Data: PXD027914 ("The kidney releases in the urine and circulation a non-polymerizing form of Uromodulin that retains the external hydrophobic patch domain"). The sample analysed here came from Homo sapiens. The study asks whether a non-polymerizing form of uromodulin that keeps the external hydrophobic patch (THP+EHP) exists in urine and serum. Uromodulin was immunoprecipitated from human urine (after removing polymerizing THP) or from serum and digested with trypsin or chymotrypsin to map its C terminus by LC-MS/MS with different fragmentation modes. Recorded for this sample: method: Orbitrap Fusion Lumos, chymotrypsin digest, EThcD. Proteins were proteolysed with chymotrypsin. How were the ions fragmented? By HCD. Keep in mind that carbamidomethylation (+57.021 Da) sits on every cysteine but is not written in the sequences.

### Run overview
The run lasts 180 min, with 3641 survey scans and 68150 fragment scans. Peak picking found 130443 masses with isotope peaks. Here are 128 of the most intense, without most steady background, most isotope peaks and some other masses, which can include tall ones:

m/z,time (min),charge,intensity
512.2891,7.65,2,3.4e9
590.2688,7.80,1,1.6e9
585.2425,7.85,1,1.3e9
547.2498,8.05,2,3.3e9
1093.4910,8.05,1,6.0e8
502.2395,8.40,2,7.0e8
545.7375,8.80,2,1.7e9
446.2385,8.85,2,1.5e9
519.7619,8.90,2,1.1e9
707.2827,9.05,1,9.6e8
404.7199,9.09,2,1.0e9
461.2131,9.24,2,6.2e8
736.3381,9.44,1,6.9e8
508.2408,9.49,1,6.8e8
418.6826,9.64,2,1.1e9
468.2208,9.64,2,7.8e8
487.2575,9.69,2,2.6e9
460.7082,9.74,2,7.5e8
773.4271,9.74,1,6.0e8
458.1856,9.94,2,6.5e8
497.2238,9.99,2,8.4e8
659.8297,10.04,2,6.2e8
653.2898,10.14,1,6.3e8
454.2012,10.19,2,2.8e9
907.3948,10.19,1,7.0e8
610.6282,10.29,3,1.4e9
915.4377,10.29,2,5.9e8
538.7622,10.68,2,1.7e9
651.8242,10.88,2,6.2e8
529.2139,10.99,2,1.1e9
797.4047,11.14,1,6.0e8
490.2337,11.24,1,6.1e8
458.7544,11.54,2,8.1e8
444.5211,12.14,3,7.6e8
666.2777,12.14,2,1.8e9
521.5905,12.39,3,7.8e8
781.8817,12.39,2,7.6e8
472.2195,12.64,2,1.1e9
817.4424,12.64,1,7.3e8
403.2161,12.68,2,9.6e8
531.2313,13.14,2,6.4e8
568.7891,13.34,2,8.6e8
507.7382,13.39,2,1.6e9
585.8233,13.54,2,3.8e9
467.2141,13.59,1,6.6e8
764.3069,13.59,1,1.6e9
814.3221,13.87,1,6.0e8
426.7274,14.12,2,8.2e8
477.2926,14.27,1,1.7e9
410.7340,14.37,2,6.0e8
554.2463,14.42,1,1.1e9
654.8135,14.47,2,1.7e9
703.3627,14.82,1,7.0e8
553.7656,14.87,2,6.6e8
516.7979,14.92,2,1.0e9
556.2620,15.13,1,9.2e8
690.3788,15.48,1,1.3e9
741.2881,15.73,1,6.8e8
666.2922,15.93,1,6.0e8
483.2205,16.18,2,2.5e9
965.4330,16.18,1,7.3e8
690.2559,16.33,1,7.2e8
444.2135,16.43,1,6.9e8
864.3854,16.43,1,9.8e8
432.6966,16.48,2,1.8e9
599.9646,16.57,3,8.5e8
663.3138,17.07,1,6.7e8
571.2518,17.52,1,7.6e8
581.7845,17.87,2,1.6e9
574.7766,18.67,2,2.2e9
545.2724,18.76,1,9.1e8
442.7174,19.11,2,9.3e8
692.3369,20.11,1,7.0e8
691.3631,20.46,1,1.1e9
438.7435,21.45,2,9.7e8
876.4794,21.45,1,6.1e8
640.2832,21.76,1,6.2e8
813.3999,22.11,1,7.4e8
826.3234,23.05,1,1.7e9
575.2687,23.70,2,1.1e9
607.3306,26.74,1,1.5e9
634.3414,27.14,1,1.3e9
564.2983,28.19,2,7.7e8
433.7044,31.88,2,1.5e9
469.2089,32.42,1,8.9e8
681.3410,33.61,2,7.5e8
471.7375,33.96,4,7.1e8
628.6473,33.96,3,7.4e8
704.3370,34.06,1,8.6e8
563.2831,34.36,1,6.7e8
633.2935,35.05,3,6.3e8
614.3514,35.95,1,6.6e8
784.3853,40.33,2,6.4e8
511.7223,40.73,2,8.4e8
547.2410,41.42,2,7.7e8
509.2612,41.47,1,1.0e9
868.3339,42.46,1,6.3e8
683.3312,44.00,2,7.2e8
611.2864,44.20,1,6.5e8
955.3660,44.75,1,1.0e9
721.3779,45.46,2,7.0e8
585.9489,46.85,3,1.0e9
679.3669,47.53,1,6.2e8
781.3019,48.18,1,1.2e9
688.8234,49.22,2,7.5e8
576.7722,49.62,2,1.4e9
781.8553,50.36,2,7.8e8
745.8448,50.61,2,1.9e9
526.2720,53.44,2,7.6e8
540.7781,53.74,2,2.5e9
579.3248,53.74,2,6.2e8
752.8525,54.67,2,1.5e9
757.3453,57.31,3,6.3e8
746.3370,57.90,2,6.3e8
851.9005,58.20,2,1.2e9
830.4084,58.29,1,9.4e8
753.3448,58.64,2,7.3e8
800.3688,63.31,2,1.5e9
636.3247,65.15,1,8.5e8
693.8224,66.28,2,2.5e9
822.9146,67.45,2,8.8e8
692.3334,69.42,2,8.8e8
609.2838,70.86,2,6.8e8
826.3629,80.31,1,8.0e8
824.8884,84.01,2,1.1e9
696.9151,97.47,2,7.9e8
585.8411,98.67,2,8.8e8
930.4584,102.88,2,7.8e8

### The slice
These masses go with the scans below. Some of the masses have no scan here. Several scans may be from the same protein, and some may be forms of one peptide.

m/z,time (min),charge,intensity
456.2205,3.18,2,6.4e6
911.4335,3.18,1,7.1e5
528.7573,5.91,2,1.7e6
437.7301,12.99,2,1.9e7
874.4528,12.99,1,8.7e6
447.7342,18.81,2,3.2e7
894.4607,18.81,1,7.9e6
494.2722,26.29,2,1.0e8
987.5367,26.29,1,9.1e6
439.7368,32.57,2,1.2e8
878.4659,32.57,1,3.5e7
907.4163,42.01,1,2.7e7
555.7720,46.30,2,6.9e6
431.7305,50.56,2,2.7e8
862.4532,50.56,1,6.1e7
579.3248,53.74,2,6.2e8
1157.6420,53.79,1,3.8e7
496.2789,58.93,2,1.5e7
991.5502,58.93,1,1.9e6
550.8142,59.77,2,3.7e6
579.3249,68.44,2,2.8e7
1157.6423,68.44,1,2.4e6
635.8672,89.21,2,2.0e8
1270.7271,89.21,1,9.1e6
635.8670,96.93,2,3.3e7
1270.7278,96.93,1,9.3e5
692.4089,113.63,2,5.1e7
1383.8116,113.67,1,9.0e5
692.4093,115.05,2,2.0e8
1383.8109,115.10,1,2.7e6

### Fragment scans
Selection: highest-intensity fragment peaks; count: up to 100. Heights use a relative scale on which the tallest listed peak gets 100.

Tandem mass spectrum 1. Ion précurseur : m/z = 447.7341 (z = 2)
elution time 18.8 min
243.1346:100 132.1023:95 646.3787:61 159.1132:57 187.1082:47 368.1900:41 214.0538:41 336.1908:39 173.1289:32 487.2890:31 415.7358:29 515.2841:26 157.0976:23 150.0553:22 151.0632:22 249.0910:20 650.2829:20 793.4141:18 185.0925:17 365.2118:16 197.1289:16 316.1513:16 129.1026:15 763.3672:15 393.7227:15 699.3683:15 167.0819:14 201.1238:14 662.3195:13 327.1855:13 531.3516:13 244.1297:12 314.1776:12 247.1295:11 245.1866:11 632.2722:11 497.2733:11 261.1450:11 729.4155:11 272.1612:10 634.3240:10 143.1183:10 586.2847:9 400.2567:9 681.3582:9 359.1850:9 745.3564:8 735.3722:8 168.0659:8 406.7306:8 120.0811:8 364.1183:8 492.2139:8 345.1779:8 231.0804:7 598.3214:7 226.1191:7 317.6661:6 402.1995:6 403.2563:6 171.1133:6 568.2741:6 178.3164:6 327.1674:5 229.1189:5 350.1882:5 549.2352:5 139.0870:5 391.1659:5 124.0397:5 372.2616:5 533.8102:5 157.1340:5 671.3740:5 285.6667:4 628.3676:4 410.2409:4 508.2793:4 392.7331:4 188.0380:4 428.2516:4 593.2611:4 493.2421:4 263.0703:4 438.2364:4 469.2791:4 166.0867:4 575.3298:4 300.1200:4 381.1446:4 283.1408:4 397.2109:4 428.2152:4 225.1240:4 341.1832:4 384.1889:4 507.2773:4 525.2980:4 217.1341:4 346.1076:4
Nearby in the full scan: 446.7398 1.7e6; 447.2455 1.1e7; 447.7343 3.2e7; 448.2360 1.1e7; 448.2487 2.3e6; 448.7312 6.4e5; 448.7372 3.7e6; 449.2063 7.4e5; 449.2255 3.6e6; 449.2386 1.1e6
Candidates:
* TM[Oxidation]DKTGLL | 99%
What each peak is: 132.1023 is y1; 185.0925 is b2-CH4SO; 231.0804 is b2-H2O; 245.1866 is y2; 249.0910 is b2; 272.1612 is internal-TGL; 300.1200 is b3-CH4SO; 327.1674 is internal-DKT-H2O; 345.1779 is internal-DKT; 346.1076 is b3-H2O; 364.1183 is b3; 365.2118 is y7-CH4SO^2; 391.1659 is internal-M[Oxidation]DK; 397.2109 is y7^2; 400.2567 is internal-KTGL; 402.1995 is internal-DKTG; 403.2563 is y4; 415.7358 is parent-CH4SO^2; 428.2152 is b4-CH4SO; 492.2139 is b4; 531.3516 is y5; 586.2847 is b6-CH4SO; 593.2611 is b5; 628.3676 is y6-H2O; 632.2722 is b6-H2O; 646.3787 is y6; 650.2829 is b6; 699.3683 is b7-CH4SO; 729.4155 is y7-CH4SO; 735.3722 is a7; 745.3564 is b7-H2O; 763.3672 is b7; 793.4141 is y7

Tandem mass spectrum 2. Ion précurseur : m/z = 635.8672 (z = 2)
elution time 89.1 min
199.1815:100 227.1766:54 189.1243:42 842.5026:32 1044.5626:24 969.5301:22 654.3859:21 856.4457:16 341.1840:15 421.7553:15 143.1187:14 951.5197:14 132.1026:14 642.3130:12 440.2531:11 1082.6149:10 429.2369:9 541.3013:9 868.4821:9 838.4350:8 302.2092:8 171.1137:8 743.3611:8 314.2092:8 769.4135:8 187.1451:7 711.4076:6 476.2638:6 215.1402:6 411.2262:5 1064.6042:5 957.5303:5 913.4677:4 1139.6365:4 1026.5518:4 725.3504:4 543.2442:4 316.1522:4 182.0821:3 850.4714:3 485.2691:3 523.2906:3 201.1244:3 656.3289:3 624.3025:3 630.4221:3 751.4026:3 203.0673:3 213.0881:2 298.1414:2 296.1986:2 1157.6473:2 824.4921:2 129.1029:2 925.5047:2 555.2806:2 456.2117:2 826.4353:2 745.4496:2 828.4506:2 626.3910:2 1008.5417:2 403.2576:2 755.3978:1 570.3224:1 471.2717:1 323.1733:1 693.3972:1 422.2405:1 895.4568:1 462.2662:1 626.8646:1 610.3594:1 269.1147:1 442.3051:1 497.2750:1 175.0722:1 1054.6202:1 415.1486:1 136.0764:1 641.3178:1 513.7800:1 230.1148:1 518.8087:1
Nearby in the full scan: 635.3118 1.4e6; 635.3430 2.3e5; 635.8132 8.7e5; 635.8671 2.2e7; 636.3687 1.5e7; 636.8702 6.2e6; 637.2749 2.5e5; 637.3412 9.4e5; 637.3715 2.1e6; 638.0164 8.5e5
Candidates:
* LLSDPDKVTIGL | 99%
What each peak is: 132.1026 is y1; 171.1137 is y2-H2O; 175.0722 is internal-SD-CO; 187.1451 is internal-TI-CO; 189.1243 is y2; 199.1815 is a2; 201.1244 is internal-LS; 203.0673 is internal-SD; 213.0881 is internal-DP; 215.1402 is internal-TI; 227.1766 is b2; 296.1986 is b3-H2O; 298.1414 is internal-LSD-H2O; 302.2092 is y3; 314.2092 is b3; 316.1522 is internal-LSD; 341.1840 is internal-PDK; 403.2576 is y4; 411.2262 is b4-H2O; 415.1486 is internal-SDPD; 421.7553 is y8^2; 429.2369 is b4; 440.2531 is internal-PDKV; 442.3051 is internal-KVTI; 456.2117 is internal-DPDK; 476.2638 is b9-H2O^2; 485.2691 is b9^2; 513.7800 is y10-H2O^2; 541.3013 is internal-PDKVT; 570.3224 is b11^2; 626.8646 is parent-H2O^2; 630.4221 is y6; 641.3178 is b6; 654.3859 is internal-PDKVTI; 745.4496 is y7; 751.4026 is b7-H2O; 769.4135 is b7; 824.4921 is y8-H2O; 842.5026 is y8; 850.4714 is b8-H2O; 868.4821 is b8; 951.5197 is b9-H2O; 957.5303 is y9; 969.5301 is b9; 1026.5518 is y10-H2O; 1044.5626 is y10; 1054.6202 is a10; 1064.6042 is b10-H2O; 1082.6149 is b10; 1139.6365 is b11; 1157.6473 is y11

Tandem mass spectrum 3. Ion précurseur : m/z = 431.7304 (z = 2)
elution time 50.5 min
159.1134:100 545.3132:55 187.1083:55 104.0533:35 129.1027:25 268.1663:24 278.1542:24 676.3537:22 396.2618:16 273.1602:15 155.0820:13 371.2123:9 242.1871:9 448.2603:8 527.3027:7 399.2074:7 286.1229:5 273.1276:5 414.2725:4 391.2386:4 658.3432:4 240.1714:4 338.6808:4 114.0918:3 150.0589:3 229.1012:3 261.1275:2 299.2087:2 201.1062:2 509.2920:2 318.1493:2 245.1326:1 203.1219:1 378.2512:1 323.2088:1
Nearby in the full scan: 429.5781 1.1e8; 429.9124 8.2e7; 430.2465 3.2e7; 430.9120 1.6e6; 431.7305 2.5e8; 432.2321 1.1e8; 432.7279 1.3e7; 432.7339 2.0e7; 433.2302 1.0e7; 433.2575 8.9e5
Candidates:
* SVMPGLKM | 99%
What each peak is: 104.0533 is Imm-M; 150.0589 is y1; 155.0820 is internal-PG; 159.1134 is a2; 187.1083 is b2; 201.1062 is internal-MP-CO; 229.1012 is internal-MP; 242.1871 is internal-LK; 261.1275 is y2-NH3; 268.1663 is internal-PGL; 273.1602 is y5^2; 278.1542 is y2; 286.1229 is internal-MPG; 299.2087 is internal-GLK; 318.1493 is b3; 338.6808 is y6^2; 391.2386 is y3; 396.2618 is internal-PGLK; 399.2074 is internal-MPGL; 448.2603 is y4; 545.3132 is y5; 676.3537 is y6

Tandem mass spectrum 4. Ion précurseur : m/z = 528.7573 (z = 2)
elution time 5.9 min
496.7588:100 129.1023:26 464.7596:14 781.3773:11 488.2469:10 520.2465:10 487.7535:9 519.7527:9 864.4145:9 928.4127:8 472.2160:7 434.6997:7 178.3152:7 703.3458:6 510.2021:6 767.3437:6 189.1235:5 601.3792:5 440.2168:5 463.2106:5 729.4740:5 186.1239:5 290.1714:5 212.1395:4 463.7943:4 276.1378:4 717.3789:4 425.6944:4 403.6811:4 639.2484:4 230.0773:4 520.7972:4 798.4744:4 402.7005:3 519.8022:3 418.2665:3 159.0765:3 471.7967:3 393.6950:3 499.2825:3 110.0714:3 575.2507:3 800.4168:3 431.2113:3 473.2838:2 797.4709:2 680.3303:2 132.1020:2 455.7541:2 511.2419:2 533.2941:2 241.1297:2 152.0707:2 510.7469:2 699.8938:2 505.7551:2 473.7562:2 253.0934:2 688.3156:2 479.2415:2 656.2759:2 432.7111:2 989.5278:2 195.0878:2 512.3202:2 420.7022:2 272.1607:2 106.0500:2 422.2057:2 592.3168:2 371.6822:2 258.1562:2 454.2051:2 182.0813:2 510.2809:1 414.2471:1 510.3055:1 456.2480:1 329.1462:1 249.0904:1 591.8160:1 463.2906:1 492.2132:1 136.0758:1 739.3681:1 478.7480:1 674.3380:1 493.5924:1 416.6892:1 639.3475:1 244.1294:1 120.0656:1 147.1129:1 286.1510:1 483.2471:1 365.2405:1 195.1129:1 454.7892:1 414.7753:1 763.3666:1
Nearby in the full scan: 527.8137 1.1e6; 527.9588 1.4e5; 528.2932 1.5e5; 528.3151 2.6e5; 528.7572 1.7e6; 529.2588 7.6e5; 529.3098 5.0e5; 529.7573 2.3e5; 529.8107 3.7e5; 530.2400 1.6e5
Candidates:
* KM[Oxidation]TM[Oxidation]DKTGL | 99%
What each peak is: 132.1020 is y1; 189.1235 is y2; 212.1395 is b2-CH4SO; 272.1607 is y3-H2O; 276.1378 is b2; 290.1714 is y3; 418.2665 is y4; 425.6944 is b7-H2O^2; 434.6997 is b7^2; 454.2051 is b8-H2O^2; 463.2106 is b8^2; 492.2132 is internal-TM[Oxidation]DK; 496.7588 is parent-CH4SO^2; 519.7527 is parent-H2O^2; 520.2465 is parent-NH3^2; 533.2941 is y5; 575.2507 is b5-CH4SO; 639.2484 is b5; 680.3303 is y6; 703.3458 is b6-CH4SO; 717.3789 is y7-CH4SO; 763.3666 is y7-H2O; 767.3437 is b6; 781.3773 is y7; 864.4145 is y8-CH4SO; 928.4127 is y8

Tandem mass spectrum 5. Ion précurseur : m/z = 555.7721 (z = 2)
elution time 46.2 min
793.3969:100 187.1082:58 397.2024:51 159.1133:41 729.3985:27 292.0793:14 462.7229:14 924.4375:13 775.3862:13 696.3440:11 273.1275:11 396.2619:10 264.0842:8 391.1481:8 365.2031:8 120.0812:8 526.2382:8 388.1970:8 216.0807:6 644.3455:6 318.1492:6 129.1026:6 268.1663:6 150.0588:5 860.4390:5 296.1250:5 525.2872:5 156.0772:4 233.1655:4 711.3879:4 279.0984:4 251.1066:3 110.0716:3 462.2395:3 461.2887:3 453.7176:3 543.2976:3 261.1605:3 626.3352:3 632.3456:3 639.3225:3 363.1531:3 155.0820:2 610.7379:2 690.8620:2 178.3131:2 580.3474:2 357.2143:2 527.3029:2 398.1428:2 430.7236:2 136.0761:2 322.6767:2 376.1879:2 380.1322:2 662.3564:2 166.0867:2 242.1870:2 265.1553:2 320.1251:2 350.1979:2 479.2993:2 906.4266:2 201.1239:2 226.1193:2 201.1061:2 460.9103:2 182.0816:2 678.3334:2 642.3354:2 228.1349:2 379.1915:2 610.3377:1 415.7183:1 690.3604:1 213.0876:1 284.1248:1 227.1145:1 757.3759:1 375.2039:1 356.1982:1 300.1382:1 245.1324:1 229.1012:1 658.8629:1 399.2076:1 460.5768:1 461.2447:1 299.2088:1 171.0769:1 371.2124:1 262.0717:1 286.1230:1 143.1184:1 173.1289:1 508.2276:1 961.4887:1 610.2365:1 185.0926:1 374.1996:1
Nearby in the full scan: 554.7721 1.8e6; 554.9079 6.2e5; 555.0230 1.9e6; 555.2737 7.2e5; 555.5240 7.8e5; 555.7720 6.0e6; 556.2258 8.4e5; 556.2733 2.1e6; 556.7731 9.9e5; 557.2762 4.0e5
Against scan 3, this peptide measures about 248.08 Da heavier. Recurring here: scan 3's b2, b3 and y1. Moved by the same mass, divided by the ion's charge: that scan's y2 to 526.2382 (y4 here), y3 to 639.3225 (y5 here), y4 to 696.3440 (y6 here), y5 to 793.3969 (y7 here), y5^2 to 397.2024 (y7^2 here).
Candidates:
* SVMPGLKM[Oxidation]TM | 99%
What each peak is: 150.0588 is y1; 155.0820 is internal-PG; 159.1133 is a2; 187.1082 is b2; 201.1061 is internal-MP-CO; 229.1012 is internal-MP; 242.1870 is internal-LK; 251.1066 is y2; 268.1663 is internal-PGL; 286.1230 is internal-MPG; 299.2088 is internal-GLK; 300.1382 is b3-H2O; 318.1492 is b3; 365.2031 is y7-CH4SO^2; 380.1322 is y3-H2O; 388.1970 is y7-H2O^2; 396.2619 is internal-PGLK; 397.2024 is y7^2; 398.1428 is y3; 399.2076 is internal-MPGL; 430.7236 is b8^2; 453.7176 is y8-H2O^2; 462.2395 is y4-CH4SO; 462.7229 is y8^2; 508.2276 is y4-H2O; 526.2382 is y4; 543.2976 is internal-PGLKM[Oxidation]; 632.3456 is y6-CH4SO; 639.3225 is y5; 644.3455 is internal-PGLKM[Oxidation]T; 678.3334 is y6-H2O; 696.3440 is y6; 729.3985 is y7-CH4SO; 775.3862 is y7-H2O; 793.3969 is y7; 860.4390 is b8; 906.4266 is y8-H2O; 924.4375 is y8; 961.4887 is b9

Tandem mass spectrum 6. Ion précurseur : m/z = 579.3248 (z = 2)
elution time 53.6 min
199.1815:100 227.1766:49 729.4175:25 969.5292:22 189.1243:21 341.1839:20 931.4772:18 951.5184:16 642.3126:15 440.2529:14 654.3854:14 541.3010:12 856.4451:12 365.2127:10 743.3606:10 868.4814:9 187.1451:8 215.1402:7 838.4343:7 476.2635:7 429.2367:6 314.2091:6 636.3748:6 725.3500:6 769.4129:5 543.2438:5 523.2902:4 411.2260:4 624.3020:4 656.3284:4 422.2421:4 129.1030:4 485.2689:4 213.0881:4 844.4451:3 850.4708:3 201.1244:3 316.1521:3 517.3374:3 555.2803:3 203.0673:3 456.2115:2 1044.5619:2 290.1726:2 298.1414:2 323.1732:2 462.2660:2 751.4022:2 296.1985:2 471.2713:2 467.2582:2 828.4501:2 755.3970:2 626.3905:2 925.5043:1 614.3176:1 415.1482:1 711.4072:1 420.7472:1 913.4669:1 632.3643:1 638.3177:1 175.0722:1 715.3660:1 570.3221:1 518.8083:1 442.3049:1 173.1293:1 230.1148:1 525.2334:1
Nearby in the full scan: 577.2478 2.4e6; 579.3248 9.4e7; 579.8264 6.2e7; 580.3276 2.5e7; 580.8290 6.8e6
Against scan 2, the neutral mass is about 113.08 Da lighter. Shared peaks include scan 2's b2, b3, b4, b7, b8, b9 and b9^2. Moved by the same mass: that scan's y3 to 189.1243 (y2 here), y4 to 290.1726 (y3 here), y6 to 517.3374 (y5 here), y7 to 632.3643 (y6 here), y8 to 729.4175 (y7 here).
Candidates:
* LLSDPDKVTIG | 99%
What each peak is: 173.1293 is internal-LS-CO; 175.0722 is internal-SD-CO; 187.1451 is internal-TI-CO; 189.1243 is y2; 199.1815 is a2; 201.1244 is internal-LS; 203.0673 is internal-SD; 213.0881 is internal-DP; 215.1402 is internal-TI; 227.1766 is b2; 290.1726 is y3; 296.1985 is b3-H2O; 298.1414 is internal-LSD-H2O; 314.2091 is b3; 316.1521 is internal-LSD; 341.1839 is internal-PDK; 365.2127 is y7^2; 411.2260 is b4-H2O; 415.1482 is internal-SDPD; 429.2367 is b4; 440.2529 is internal-PDKV; 442.3049 is internal-KVTI; 456.2115 is internal-DPDK; 476.2635 is b9-H2O^2; 485.2689 is b9^2; 517.3374 is y5; 541.3010 is internal-PDKVT; 570.3221 is parent-H2O^2; 632.3643 is y6; 654.3854 is internal-PDKVTI; 711.4072 is y7-H2O; 729.4175 is y7; 751.4022 is b7-H2O; 769.4129 is b7; 844.4451 is y8; 850.4708 is b8-H2O; 868.4814 is b8; 913.4669 is y9-H2O; 931.4772 is y9; 951.5184 is b9-H2O; 969.5292 is b9; 1044.5619 is y10

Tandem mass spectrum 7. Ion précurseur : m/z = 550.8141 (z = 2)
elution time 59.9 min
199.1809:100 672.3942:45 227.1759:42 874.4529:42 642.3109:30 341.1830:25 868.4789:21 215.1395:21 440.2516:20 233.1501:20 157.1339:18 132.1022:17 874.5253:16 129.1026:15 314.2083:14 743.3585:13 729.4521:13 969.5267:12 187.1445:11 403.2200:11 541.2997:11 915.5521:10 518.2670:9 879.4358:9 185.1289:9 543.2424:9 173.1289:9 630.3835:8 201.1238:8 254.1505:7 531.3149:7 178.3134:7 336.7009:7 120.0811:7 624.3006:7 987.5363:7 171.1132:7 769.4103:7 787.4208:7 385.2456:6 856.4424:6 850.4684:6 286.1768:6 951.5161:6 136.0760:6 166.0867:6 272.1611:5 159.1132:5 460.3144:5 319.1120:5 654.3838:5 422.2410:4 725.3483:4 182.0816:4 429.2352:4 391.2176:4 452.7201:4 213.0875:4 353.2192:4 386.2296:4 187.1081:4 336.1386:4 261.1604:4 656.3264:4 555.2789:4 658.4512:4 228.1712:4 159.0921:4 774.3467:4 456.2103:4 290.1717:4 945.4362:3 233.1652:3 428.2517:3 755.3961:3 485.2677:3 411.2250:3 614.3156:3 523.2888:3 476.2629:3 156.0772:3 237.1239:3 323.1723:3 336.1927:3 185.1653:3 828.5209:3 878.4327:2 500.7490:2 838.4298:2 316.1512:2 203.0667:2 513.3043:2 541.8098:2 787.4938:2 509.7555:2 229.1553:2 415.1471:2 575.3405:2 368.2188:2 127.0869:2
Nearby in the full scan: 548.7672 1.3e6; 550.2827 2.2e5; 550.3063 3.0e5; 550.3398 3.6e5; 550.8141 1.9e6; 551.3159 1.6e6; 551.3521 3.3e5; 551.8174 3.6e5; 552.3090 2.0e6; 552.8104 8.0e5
Against scan 6, the neutral mass is about 57.02 Da lighter. Shared peaks include that scan's b2, b3, b4, b7, b8, b9 and b9^2. Shifted by that mass: that scan's y2 to 132.1022 (y1 here), y3 to 233.1501 (y2 here), y5 to 460.3144 (y4 here), y6 to 575.3405 (y5 here), y7 to 672.3942 (y6 here).
Candidates:
* LLSDPDKVTI | 99%
What each peak is: 132.1022 is y1; 173.1289 is internal-LS-CO; 199.1809 is a2; 201.1238 is internal-LS; 203.0667 is internal-SD; 213.0875 is internal-DP; 215.1395 is y2-H2O; 227.1759 is b2; 228.1712 is internal-KV; 233.1501 is y2; 314.2083 is b3; 316.1512 is internal-LSD; 336.7009 is y6^2; 341.1830 is internal-PDK; 411.2250 is b4-H2O; 415.1471 is internal-SDPD; 429.2352 is b4; 440.2516 is internal-PDKV; 456.2103 is internal-DPDK; 460.3144 is y4; 476.2629 is b9-H2O^2; 485.2677 is b9^2; 541.2997 is internal-PDKVT; 541.8098 is parent-H2O^2; 575.3405 is y5; 654.3838 is y6-H2O; 672.3942 is y6; 769.4103 is b7; 787.4208 is y7; 850.4684 is b8-H2O; 856.4424 is y8-H2O; 868.4789 is b8; 874.4529 is y8; 951.5161 is b9-H2O; 969.5267 is b9; 987.5363 is y9

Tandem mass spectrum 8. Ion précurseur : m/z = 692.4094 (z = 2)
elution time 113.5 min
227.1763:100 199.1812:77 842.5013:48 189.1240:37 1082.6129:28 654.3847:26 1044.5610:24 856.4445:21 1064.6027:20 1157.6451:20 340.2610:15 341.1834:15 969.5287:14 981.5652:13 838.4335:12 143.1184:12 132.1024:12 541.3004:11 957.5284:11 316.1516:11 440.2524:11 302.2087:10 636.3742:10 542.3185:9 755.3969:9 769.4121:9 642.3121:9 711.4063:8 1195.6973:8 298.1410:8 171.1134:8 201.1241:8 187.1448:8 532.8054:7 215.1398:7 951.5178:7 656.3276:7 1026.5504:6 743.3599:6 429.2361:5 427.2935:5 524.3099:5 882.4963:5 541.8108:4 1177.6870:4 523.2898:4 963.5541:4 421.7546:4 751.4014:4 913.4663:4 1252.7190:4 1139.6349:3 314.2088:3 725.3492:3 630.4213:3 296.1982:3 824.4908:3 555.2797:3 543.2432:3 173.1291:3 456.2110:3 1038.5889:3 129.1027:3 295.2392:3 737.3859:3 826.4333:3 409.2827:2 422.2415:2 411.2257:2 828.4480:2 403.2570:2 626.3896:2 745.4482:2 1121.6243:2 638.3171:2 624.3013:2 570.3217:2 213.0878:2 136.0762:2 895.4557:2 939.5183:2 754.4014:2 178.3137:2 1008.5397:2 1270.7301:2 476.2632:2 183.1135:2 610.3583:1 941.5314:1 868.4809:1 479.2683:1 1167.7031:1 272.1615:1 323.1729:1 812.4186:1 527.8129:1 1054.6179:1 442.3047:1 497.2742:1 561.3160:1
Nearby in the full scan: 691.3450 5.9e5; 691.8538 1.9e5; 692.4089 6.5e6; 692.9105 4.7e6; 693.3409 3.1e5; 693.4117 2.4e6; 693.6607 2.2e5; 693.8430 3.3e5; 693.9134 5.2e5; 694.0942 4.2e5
Compared with scan 2, this peptide measures about 113.08 Da heavier. Shared peaks include that scan's y4, y6, y7, y8, y8^2, y9, y10 and y11. Moved by the same mass: scan 2's b3 to 427.2935 (b4 here), b4 to 542.3185 (b5 here), b6 to 754.4014 (b7 here), b7 to 882.4963 (b8 here), b8 to 981.5652 (b9 here).
Candidates:
* LLLSDPDKVTIGL | 99%
What each peak is: 132.1024 is y1; 171.1134 is y2-H2O; 173.1291 is internal-LS-CO; 183.1135 is internal-LS-H2O; 187.1448 is internal-TI-CO; 189.1240 is y2; 199.1812 is a2; 201.1241 is internal-LS; 213.0878 is internal-DP; 215.1398 is internal-TI; 227.1763 is b2; 272.1615 is internal-TIG; 296.1982 is internal-LLS-H2O; 298.1410 is internal-LSD-H2O; 302.2087 is y3; 314.2088 is internal-LLS; 316.1516 is internal-LSD; 340.2610 is b3; 341.1834 is internal-PDK; 403.2570 is y4; 409.2827 is b4-H2O; 421.7546 is y8^2; 427.2935 is b4; 429.2361 is internal-LLSD; 440.2524 is internal-PDKV; 442.3047 is internal-KVTI; 456.2110 is internal-DPDK; 479.2683 is y9^2; 524.3099 is b5-H2O; 532.8054 is b10-H2O^2; 541.3004 is internal-PDKVT; 541.8108 is b10^2; 542.3185 is b5; 570.3217 is y11-H2O^2; 630.4213 is y6; 654.3847 is internal-PDKVTI; 745.4482 is y7; 754.4014 is b7; 824.4908 is y8-H2O; 842.5013 is y8; 882.4963 is b8; 939.5183 is y9-H2O; 957.5284 is y9; 963.5541 is b9-H2O; 981.5652 is b9; 1026.5504 is y10-H2O; 1044.5610 is y10; 1054.6179 is a10; 1064.6027 is b10-H2O; 1082.6129 is b10; 1139.6349 is y11-H2O; 1157.6451 is y11; 1167.7031 is a11; 1177.6870 is b11-H2O; 1195.6973 is b11; 1252.7190 is b12; 1270.7301 is y12

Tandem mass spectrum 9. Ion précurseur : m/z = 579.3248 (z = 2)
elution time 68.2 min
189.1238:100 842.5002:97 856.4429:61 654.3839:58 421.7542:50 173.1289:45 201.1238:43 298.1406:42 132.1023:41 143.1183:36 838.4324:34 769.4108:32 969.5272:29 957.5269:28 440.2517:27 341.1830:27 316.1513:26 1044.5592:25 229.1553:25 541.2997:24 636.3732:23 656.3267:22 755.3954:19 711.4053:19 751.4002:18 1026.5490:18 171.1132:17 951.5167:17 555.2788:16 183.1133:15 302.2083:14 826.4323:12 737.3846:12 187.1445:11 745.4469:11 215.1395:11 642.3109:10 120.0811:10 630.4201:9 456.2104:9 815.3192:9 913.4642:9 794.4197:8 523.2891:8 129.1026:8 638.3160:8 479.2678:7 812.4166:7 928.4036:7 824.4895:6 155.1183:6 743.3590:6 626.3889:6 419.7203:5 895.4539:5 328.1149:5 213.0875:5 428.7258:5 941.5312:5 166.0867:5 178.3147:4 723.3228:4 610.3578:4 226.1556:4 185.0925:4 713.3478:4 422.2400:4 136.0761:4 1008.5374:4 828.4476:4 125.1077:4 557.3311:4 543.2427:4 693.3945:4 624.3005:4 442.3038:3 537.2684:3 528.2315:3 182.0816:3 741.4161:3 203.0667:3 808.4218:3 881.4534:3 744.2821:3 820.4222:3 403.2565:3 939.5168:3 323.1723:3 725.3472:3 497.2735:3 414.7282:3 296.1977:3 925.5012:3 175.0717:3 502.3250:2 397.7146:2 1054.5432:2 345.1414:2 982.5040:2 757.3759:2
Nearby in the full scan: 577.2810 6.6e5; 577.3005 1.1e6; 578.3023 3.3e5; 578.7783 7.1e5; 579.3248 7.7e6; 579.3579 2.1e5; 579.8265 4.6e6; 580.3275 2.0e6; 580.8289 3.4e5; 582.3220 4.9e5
Compared with scan 2, this peptide measures about 113.08 Da lighter. Shared peaks include that scan's y3, y4, y6, y7, y8, y8^2, y9 and y10. Moved by the same mass: scan 2's b3 to 201.1238 (b2 here), b4 to 316.1513 (b3 here), b6 to 528.2315 (b5 here), b7 to 656.3267 (b6 here), b8 to 755.3954 (b7 here).
Candidates:
* LSDPDKVTIGL | 99%
What each peak is: 132.1023 is y1; 171.1132 is y2-H2O; 173.1289 is a2; 175.0717 is internal-SD-CO; 183.1133 is b2-H2O; 185.0925 is internal-DP-CO; 187.1445 is internal-TI-CO; 189.1238 is y2; 201.1238 is b2; 203.0667 is internal-SD; 213.0875 is internal-DP; 215.1395 is internal-TI; 298.1406 is b3-H2O; 302.2083 is y3; 316.1513 is b3; 328.1149 is internal-DPD; 341.1830 is internal-PDK; 403.2565 is y4; 419.7203 is b8-H2O^2; 421.7542 is y8^2; 428.7258 is b8^2; 440.2517 is internal-PDKV; 442.3038 is internal-KVTI; 456.2104 is internal-DPDK; 479.2678 is y9^2; 502.3250 is y5; 528.2315 is b5; 541.2997 is internal-PDKVT; 630.4201 is y6; 638.3160 is b6-H2O; 654.3839 is internal-PDKVTI; 656.3267 is b6; 737.3846 is b7-H2O; 745.4469 is y7; 755.3954 is b7; 824.4895 is y8-H2O; 828.4476 is a8; 838.4324 is b8-H2O; 842.5002 is y8; 856.4429 is b8; 939.5168 is y9-H2O; 941.5312 is a9; 951.5167 is b9-H2O; 957.5269 is y9; 969.5272 is b9; 1008.5374 is b10-H2O; 1026.5490 is b10; 1044.5592 is y10

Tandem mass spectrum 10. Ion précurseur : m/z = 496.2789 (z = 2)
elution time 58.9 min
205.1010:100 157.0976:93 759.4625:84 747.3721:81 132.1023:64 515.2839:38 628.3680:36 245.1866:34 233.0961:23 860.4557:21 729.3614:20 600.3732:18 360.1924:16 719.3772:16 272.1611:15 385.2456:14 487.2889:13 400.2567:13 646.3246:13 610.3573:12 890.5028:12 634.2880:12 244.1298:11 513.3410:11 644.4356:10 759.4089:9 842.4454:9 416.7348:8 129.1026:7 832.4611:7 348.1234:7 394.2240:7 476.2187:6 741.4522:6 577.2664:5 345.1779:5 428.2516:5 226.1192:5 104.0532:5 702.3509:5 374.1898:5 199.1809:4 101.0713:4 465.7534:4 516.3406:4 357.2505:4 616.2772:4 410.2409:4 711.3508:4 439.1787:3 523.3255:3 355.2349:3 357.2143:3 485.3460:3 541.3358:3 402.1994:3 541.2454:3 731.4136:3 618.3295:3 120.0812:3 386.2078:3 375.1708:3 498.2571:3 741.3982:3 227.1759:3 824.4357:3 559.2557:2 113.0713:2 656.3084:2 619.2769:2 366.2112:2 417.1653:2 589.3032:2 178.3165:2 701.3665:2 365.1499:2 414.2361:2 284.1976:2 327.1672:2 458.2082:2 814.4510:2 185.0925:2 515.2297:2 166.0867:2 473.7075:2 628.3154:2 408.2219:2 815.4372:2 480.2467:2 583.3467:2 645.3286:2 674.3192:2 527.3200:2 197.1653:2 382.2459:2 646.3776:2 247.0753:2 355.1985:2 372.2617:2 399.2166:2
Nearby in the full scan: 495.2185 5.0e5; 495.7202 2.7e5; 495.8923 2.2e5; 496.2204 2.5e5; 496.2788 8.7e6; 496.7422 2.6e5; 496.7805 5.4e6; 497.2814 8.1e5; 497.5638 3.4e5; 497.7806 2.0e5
Compared with scan 1, the neutral mass is about 97.09 Da heavier. Recurring here: that scan's y1 and y2. Moved by the same mass: scan 1's b6 to 747.3721 (b7 here), b7 to 860.4557 (b8 here), y7 to 890.5028 (y8 here).
Candidates:
* TMDKTGLLL | 99%
What each peak is: 104.0532 is Imm-M; 132.1023 is y1; 205.1010 is a2; 227.1759 is y2-H2O; 233.0961 is b2; 244.1298 is internal-DK; 245.1866 is y2; 247.0753 is internal-MD; 272.1611 is internal-TGL; 284.1976 is internal-GLL; 327.1672 is internal-DKT-H2O; 345.1779 is internal-DKT; 348.1234 is b3; 374.1898 is b7^2; 375.1708 is internal-MDK; 385.2456 is internal-TGLL; 400.2567 is internal-KTGL; 402.1994 is internal-DKTG; 458.2082 is b4-H2O; 476.2187 is b4; 516.3406 is y5; 559.2557 is b5-H2O; 577.2664 is b5; 616.2772 is b6-H2O; 634.2880 is b6; 644.4356 is y6; 719.3772 is a7; 729.3614 is b7-H2O; 741.4522 is y7-H2O; 747.3721 is b7; 759.4625 is y7; 832.4611 is a8; 842.4454 is b8-H2O; 860.4557 is b8; 890.5028 is y8

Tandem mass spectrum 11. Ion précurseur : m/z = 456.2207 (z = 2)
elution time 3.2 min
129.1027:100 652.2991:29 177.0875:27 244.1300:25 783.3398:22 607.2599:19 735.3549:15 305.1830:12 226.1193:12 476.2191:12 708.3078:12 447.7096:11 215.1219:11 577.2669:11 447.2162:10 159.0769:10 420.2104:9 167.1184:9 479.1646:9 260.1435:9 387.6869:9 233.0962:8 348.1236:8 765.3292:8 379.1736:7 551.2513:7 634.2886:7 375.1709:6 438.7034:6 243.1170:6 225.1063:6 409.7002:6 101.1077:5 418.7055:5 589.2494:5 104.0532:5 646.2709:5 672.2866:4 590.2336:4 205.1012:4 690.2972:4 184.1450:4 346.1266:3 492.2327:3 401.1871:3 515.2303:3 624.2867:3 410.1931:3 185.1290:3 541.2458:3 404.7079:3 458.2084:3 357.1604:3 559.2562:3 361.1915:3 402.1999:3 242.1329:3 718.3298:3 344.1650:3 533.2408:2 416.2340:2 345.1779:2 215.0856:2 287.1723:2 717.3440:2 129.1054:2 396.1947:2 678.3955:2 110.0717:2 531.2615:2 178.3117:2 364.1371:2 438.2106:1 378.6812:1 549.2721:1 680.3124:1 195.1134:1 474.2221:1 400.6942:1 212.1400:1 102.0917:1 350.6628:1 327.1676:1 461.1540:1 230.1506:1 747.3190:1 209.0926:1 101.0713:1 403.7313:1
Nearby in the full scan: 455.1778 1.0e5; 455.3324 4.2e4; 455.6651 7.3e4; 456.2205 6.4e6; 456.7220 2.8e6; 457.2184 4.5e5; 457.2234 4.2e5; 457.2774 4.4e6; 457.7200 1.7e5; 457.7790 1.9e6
Candidates:
* KMTMDKTG | 99%
What each peak is: 101.1077 is a1; 104.0532 is Imm-M; 159.0769 is y2-H2O; 177.0875 is y2; 205.1012 is internal-MT-CO; 212.1400 is internal-KT-H2O; 215.0856 is internal-MT-H2O; 230.1506 is internal-KT; 233.0962 is internal-MT; 242.1329 is b2-H2O; 243.1170 is b2-NH3; 244.1300 is internal-DK; 260.1435 is b2; 287.1723 is y3-H2O; 305.1830 is y3; 327.1676 is internal-DKT-H2O; 344.1650 is b3-NH3; 345.1779 is internal-DKT; 346.1266 is internal-MTM-H2O; 348.1236 is internal-TMD; 361.1915 is b3; 364.1371 is internal-MTM; 375.1709 is internal-MDK; 402.1999 is y4-H2O; 409.7002 is b7-H2O^2; 410.1931 is b7-NH3^2; 418.7055 is b7^2; 420.2104 is y4; 447.2162 is parent-H2O^2; 447.7096 is parent-NH3^2; 474.2221 is b4-H2O; 476.2191 is internal-TMDK; 479.1646 is internal-MTMD; 492.2327 is b4; 533.2408 is y5-H2O; 551.2513 is y5; 589.2494 is b5-H2O; 590.2336 is b5-NH3; 607.2599 is b5; 634.2886 is y6-H2O; 652.2991 is y6; 717.3440 is b6-H2O; 718.3298 is b6-NH3; 735.3549 is b6; 765.3292 is y7-H2O; 783.3398 is y7

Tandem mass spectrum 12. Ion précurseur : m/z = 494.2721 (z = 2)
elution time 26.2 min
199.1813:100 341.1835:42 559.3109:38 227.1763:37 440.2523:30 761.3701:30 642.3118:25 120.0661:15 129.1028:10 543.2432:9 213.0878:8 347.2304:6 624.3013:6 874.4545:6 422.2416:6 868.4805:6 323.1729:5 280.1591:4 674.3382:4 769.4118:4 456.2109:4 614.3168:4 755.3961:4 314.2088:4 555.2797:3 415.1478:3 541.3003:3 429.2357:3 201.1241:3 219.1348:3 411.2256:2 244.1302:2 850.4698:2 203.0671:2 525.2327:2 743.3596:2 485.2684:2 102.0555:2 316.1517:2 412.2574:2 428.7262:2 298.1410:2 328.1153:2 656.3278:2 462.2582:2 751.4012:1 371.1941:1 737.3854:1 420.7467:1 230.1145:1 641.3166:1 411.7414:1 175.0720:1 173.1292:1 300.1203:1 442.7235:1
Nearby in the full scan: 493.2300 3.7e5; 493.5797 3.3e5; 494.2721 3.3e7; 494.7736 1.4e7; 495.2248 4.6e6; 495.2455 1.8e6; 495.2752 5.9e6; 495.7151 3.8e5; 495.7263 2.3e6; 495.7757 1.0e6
Compared with scan 7, the neutral mass is about 113.08 Da lighter. Recurring here: scan 7's b2, b3, b4, b7 and b8. Shifted by that mass, divided by the ion's charge: scan 7's y2 to 120.0661 (y1 here), y4 to 347.2304 (y3 here), y5 to 462.2582 (y4 here), y6 to 559.3109 (y5 here), y6^2 to 280.1591 (y5^2 here).
Candidates:
* LLSDPDKVT | 99%
What each peak is: 102.0555 is y1-H2O; 120.0661 is y1; 175.0720 is internal-SD-CO; 199.1813 is a2; 201.1241 is y2-H2O; 203.0671 is internal-SD; 213.0878 is internal-DP; 219.1348 is y2; 227.1763 is b2; 244.1302 is internal-DK; 280.1591 is y5^2; 298.1410 is internal-LSD-H2O; 300.1203 is internal-SDP; 314.2088 is b3; 316.1517 is internal-LSD; 328.1153 is internal-DPD; 341.1835 is internal-PDK; 347.2304 is y3; 411.2256 is b4-H2O; 415.1478 is internal-SDPD; 428.7262 is y8-H2O^2; 429.2357 is b4; 440.2523 is internal-PDKV; 456.2109 is internal-DPDK; 462.2582 is y4; 485.2684 is parent-H2O^2; 541.3003 is y5-H2O; 559.3109 is y5; 641.3166 is b6; 656.3278 is y6-H2O; 674.3382 is y6; 743.3596 is y7-H2O; 751.4012 is b7-H2O; 761.3701 is y7; 769.4118 is b7; 850.4698 is b8-H2O; 868.4805 is b8; 874.4545 is y8

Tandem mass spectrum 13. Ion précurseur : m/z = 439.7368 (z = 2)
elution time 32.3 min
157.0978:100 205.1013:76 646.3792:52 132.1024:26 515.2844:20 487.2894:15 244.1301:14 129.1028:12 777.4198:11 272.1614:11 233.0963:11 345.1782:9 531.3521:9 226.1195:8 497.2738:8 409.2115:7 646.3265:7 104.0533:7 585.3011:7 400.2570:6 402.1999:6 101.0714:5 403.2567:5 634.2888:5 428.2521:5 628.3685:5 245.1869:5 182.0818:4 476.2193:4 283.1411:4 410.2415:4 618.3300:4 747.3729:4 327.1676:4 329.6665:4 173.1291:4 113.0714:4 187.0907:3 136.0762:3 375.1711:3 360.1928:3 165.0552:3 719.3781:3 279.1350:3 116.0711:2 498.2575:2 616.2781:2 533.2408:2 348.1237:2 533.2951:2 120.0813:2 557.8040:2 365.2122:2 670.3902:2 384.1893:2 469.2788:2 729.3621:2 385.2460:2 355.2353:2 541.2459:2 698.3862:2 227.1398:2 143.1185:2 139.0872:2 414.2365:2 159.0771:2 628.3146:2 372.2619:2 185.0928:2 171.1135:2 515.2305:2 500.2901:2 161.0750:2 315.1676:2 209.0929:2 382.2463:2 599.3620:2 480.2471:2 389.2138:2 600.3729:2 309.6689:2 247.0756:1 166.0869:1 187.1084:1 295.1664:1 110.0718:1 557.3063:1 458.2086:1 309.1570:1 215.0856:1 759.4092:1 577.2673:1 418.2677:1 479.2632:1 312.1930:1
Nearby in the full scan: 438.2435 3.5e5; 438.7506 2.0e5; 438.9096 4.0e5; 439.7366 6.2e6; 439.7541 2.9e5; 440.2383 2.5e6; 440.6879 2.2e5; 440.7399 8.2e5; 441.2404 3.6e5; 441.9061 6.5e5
Against scan 1, this peptide measures about 15.99 Da lighter. Shared peaks include scan 1's y1, y2, y4, y5 and y6. Moved by the same mass: scan 1's b2 to 233.0963, b3 to 348.1237, b4 to 476.2193, b5 to 577.2673, b6 to 634.2888.
Candidates:
* TMDKTGLL | 99%
What each peak is: 104.0533 is Imm-M; 132.1024 is y1; 205.1013 is a2; 215.0856 is b2-H2O; 233.0963 is b2; 245.1869 is y2; 272.1614 is internal-TGL; 327.1676 is internal-DKT-H2O; 345.1782 is internal-DKT; 348.1237 is b3; 375.1711 is internal-MDK; 385.2460 is y4-H2O; 389.2138 is y7^2; 400.2570 is internal-KTGL; 402.1999 is internal-DKTG; 403.2567 is y4; 458.2086 is b4-H2O; 476.2193 is b4; 531.3521 is y5; 577.2673 is b5; 616.2781 is b6-H2O; 628.3685 is y6-H2O; 634.2888 is b6; 646.3792 is y6; 719.3781 is a7; 729.3621 is b7-H2O; 747.3729 is b7; 759.4092 is y7-H2O; 777.4198 is y7

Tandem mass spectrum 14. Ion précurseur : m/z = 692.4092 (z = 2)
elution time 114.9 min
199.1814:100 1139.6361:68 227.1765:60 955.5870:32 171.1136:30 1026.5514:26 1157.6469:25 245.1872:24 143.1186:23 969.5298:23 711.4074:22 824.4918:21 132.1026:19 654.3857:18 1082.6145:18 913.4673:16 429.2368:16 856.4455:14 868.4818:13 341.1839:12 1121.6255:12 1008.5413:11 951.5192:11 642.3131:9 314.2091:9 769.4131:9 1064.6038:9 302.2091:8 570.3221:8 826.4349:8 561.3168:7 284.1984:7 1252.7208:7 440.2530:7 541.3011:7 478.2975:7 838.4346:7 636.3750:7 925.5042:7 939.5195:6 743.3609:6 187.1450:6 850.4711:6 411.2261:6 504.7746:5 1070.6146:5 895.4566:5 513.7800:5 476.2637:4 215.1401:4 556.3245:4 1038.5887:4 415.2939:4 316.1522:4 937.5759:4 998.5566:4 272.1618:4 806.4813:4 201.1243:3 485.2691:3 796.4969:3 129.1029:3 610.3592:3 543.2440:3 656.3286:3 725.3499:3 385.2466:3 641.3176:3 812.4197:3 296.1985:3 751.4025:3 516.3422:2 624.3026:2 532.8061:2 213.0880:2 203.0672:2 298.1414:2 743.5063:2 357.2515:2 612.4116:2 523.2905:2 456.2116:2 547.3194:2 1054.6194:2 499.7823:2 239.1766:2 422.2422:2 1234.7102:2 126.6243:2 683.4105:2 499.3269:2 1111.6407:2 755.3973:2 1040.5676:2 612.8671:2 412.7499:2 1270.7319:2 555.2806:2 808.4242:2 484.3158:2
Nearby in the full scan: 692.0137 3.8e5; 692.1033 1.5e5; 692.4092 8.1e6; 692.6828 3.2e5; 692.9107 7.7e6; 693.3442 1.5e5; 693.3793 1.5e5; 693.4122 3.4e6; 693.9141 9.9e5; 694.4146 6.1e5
Relative to scan 2, this peptide measures about 113.08 Da heavier. The peaks in common include that scan's b7, b8, b9, b9^2, b10, b11, b11^2 and y1. Moved by the same mass: that scan's y2 to 302.2091 (y3 here), y3 to 415.2939 (y4 here), y4 to 516.3422 (y5 here), y6 to 743.5063 (y7 here), y8 to 955.5870 (y9 here).
Candidates:
* LLSDPDKVTIGLL | 99%
What each peak is: 132.1026 is y1; 143.1186 is internal-IG-CO; 171.1136 is internal-IG; 187.1450 is internal-TI-CO; 199.1814 is a2; 201.1243 is internal-LS; 203.0672 is internal-SD; 213.0880 is internal-DP; 215.1401 is internal-TI; 227.1765 is b2; 245.1872 is y2; 272.1618 is internal-TIG; 284.1984 is y3-H2O; 296.1985 is b3-H2O; 298.1414 is internal-LSD-H2O; 302.2091 is y3; 314.2091 is b3; 316.1522 is internal-LSD; 341.1839 is internal-PDK; 385.2466 is internal-TIGL; 411.2261 is b4-H2O; 415.2939 is y4; 429.2368 is b4; 440.2530 is internal-PDKV; 456.2116 is internal-DPDK; 476.2637 is b9-H2O^2; 478.2975 is y9^2; 485.2691 is b9^2; 516.3422 is y5; 532.8061 is b10-H2O^2; 541.3011 is internal-PDKVT; 561.3168 is b11-H2O^2; 570.3221 is b11^2; 641.3176 is b6; 654.3857 is internal-PDKVTI; 683.4105 is parent-H2O^2; 743.5063 is y7; 751.4025 is b7-H2O; 769.4131 is b7; 850.4711 is b8-H2O; 868.4818 is b8; 937.5759 is y9-H2O; 951.5192 is b9-H2O; 955.5870 is y9; 969.5298 is b9; 1054.6194 is a10; 1064.6038 is b10-H2O; 1070.6146 is y10; 1082.6145 is b10; 1111.6407 is a11; 1121.6255 is b11-H2O; 1139.6361 is b11; 1157.6469 is y11; 1234.7102 is b12-H2O; 1252.7208 is b12; 1270.7319 is y12

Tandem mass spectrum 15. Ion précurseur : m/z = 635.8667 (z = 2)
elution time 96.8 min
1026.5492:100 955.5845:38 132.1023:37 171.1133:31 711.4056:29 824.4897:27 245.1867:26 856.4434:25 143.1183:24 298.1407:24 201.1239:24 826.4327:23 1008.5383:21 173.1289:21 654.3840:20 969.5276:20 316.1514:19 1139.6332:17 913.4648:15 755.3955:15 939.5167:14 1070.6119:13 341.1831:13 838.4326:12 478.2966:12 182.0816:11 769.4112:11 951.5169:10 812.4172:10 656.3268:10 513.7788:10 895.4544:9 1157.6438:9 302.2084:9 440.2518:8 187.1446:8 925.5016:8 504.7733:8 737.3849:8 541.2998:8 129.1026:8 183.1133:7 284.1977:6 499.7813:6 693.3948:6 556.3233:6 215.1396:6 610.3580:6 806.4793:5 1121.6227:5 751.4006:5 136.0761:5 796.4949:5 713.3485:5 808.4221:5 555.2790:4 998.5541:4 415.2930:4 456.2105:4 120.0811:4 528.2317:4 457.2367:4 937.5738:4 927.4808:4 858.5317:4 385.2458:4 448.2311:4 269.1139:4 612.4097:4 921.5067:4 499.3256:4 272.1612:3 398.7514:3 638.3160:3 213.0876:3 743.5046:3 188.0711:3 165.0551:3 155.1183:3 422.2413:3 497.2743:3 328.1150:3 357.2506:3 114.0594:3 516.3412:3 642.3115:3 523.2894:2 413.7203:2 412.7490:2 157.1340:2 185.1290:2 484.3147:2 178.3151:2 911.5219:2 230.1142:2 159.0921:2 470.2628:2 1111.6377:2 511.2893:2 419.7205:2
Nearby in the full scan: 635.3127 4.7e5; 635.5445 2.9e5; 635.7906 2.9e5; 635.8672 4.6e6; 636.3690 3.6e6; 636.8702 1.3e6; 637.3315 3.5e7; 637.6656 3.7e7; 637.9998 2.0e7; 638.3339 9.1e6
Against scan 9, the neutral mass is about 113.08 Da heavier. The peaks in common include that scan's b3, b5, b6, b7, b8, b9, b10 and y1. Shifted by that mass: that scan's y2 to 302.2084 (y3 here), y3 to 415.2930 (y4 here), y4 to 516.3412 (y5 here), y6 to 743.5046 (y7 here), y7 to 858.5317 (y8 here).
Candidates:
* LSDPDKVTIGLL | 99%
What each peak is: 132.1023 is y1; 143.1183 is internal-IG-CO; 171.1133 is internal-IG; 173.1289 is a2; 183.1133 is b2-H2O; 187.1446 is internal-TI-CO; 201.1239 is b2; 213.0876 is internal-DP; 215.1396 is internal-TI; 245.1867 is y2; 272.1612 is internal-TIG; 284.1977 is y3-H2O; 298.1407 is b3-H2O; 302.2084 is y3; 316.1514 is b3; 328.1150 is internal-DPD; 341.1831 is internal-PDK; 385.2458 is internal-TIGL; 415.2930 is y4; 419.7205 is b8-H2O^2; 440.2518 is internal-PDKV; 456.2105 is internal-DPDK; 478.2966 is y9^2; 504.7733 is b10-H2O^2; 513.7788 is b10^2; 516.3412 is y5; 528.2317 is b5; 541.2998 is internal-PDKVT; 638.3160 is b6-H2O; 654.3840 is internal-PDKVTI; 656.3268 is b6; 737.3849 is b7-H2O; 743.5046 is y7; 755.3955 is b7; 838.4326 is b8-H2O; 856.4434 is b8; 858.5317 is y8; 937.5738 is y9-H2O; 951.5169 is b9-H2O; 955.5845 is y9; 969.5276 is b9; 998.5541 is a10; 1008.5383 is b10-H2O; 1026.5492 is b10; 1070.6119 is y10; 1111.6377 is a11; 1121.6227 is b11-H2O; 1139.6332 is b11; 1157.6438 is y11

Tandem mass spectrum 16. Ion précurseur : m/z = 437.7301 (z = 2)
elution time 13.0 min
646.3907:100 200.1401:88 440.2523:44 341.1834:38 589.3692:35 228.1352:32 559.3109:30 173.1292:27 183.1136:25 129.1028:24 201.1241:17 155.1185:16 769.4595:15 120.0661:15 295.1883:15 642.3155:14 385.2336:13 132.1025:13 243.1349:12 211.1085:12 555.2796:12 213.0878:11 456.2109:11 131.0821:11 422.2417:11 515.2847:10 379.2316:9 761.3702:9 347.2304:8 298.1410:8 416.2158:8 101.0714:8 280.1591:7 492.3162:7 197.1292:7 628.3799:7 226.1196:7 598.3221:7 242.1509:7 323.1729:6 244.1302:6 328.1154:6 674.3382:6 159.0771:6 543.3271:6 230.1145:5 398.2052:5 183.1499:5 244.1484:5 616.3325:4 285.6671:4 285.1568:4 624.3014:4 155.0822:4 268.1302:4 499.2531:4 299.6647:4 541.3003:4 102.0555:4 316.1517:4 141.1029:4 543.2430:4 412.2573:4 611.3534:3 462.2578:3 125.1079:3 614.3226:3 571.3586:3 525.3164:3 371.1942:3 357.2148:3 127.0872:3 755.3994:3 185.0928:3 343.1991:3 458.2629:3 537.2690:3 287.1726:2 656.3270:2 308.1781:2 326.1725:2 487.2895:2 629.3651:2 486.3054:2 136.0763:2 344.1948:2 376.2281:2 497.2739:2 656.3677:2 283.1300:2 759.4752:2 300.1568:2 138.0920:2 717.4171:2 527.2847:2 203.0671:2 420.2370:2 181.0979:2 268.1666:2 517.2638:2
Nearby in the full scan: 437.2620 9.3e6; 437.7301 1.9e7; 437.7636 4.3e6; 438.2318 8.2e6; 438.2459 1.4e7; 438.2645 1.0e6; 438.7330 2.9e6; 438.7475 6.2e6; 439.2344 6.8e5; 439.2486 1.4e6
Against scan 12, the neutral mass is about 113.08 Da lighter. Recurring here: that scan's y1, y3, y4, y5, y5^2, y6 and y7. Moved by the same mass: that scan's b3 to 201.1241 (b2 here), b4 to 316.1517 (b3 here), b7 to 656.3270 (b6 here), b8 to 755.3994 (b7 here).
Candidates:
* LSDPDKVT | 99%
What each peak is: 102.0555 is y1-H2O; 120.0661 is y1; 173.1292 is a2; 183.1136 is b2-H2O; 201.1241 is b2; 280.1591 is y5^2; 298.1410 is b3-H2O; 316.1517 is b3; 347.2304 is y3; 462.2578 is y4; 541.3003 is y5-H2O; 559.3109 is y5; 656.3270 is b6; 674.3382 is y6; 755.3994 is b7; 761.3702 is y7

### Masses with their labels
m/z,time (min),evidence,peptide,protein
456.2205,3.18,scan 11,KMTMDKTG,ITIH4
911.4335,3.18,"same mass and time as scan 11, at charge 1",KMTMDKTG,ITIH4
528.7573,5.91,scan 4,KM[Oxidation]TM[Oxidation]DKTGL,ITIH4
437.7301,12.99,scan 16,LSDPDKVT,ITIH4
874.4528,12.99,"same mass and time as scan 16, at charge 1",LSDPDKVT,ITIH4
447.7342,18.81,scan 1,TM[Oxidation]DKTGLL,ITIH4
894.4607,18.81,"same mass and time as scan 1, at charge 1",TM[Oxidation]DKTGLL,ITIH4
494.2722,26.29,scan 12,LLSDPDKVT,ITIH4
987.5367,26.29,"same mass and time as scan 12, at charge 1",LLSDPDKVT,ITIH4
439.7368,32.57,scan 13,TMDKTGLL,ITIH4
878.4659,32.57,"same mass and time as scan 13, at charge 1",TMDKTGLL,ITIH4
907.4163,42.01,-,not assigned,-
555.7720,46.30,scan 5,SVMPGLKM[Oxidation]TM,ITIH4
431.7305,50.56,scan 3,SVMPGLKM,ITIH4
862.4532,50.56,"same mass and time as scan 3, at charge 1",SVMPGLKM,ITIH4
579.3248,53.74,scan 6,LLSDPDKVTIG,ITIH4
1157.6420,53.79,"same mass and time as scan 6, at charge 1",LLSDPDKVTIG,ITIH4
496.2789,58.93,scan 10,TMDKTGLLL,ITIH4
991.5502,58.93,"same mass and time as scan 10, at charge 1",TMDKTGLLL,ITIH4
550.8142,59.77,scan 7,LLSDPDKVTI,ITIH4
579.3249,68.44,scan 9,LSDPDKVTIGL,ITIH4
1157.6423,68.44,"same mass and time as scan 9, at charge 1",LSDPDKVTIGL,ITIH4
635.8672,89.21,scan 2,LLSDPDKVTIGL,ITIH4
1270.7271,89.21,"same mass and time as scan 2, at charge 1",LLSDPDKVTIGL,ITIH4
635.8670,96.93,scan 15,LSDPDKVTIGLL,ITIH4
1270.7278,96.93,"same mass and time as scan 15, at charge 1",LSDPDKVTIGLL,ITIH4
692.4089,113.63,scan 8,LLLSDPDKVTIGL,ITIH4
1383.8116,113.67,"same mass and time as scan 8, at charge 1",LLLSDPDKVTIGL,ITIH4
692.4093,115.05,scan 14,LLSDPDKVTIGLL,ITIH4
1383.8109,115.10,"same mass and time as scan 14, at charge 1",LLSDPDKVTIGLL,ITIH4

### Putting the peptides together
- Scans 1, 2, 3, 4, 5, 6, 7, 8, 9, 10, 11, 12, 13, 14, 15 and 16: 15 peptides of Inter-alpha-trypsin inhibitor heavy chain H4 (ITIH4, Q14624). These scans cover residues 820-848 of its 930 residues.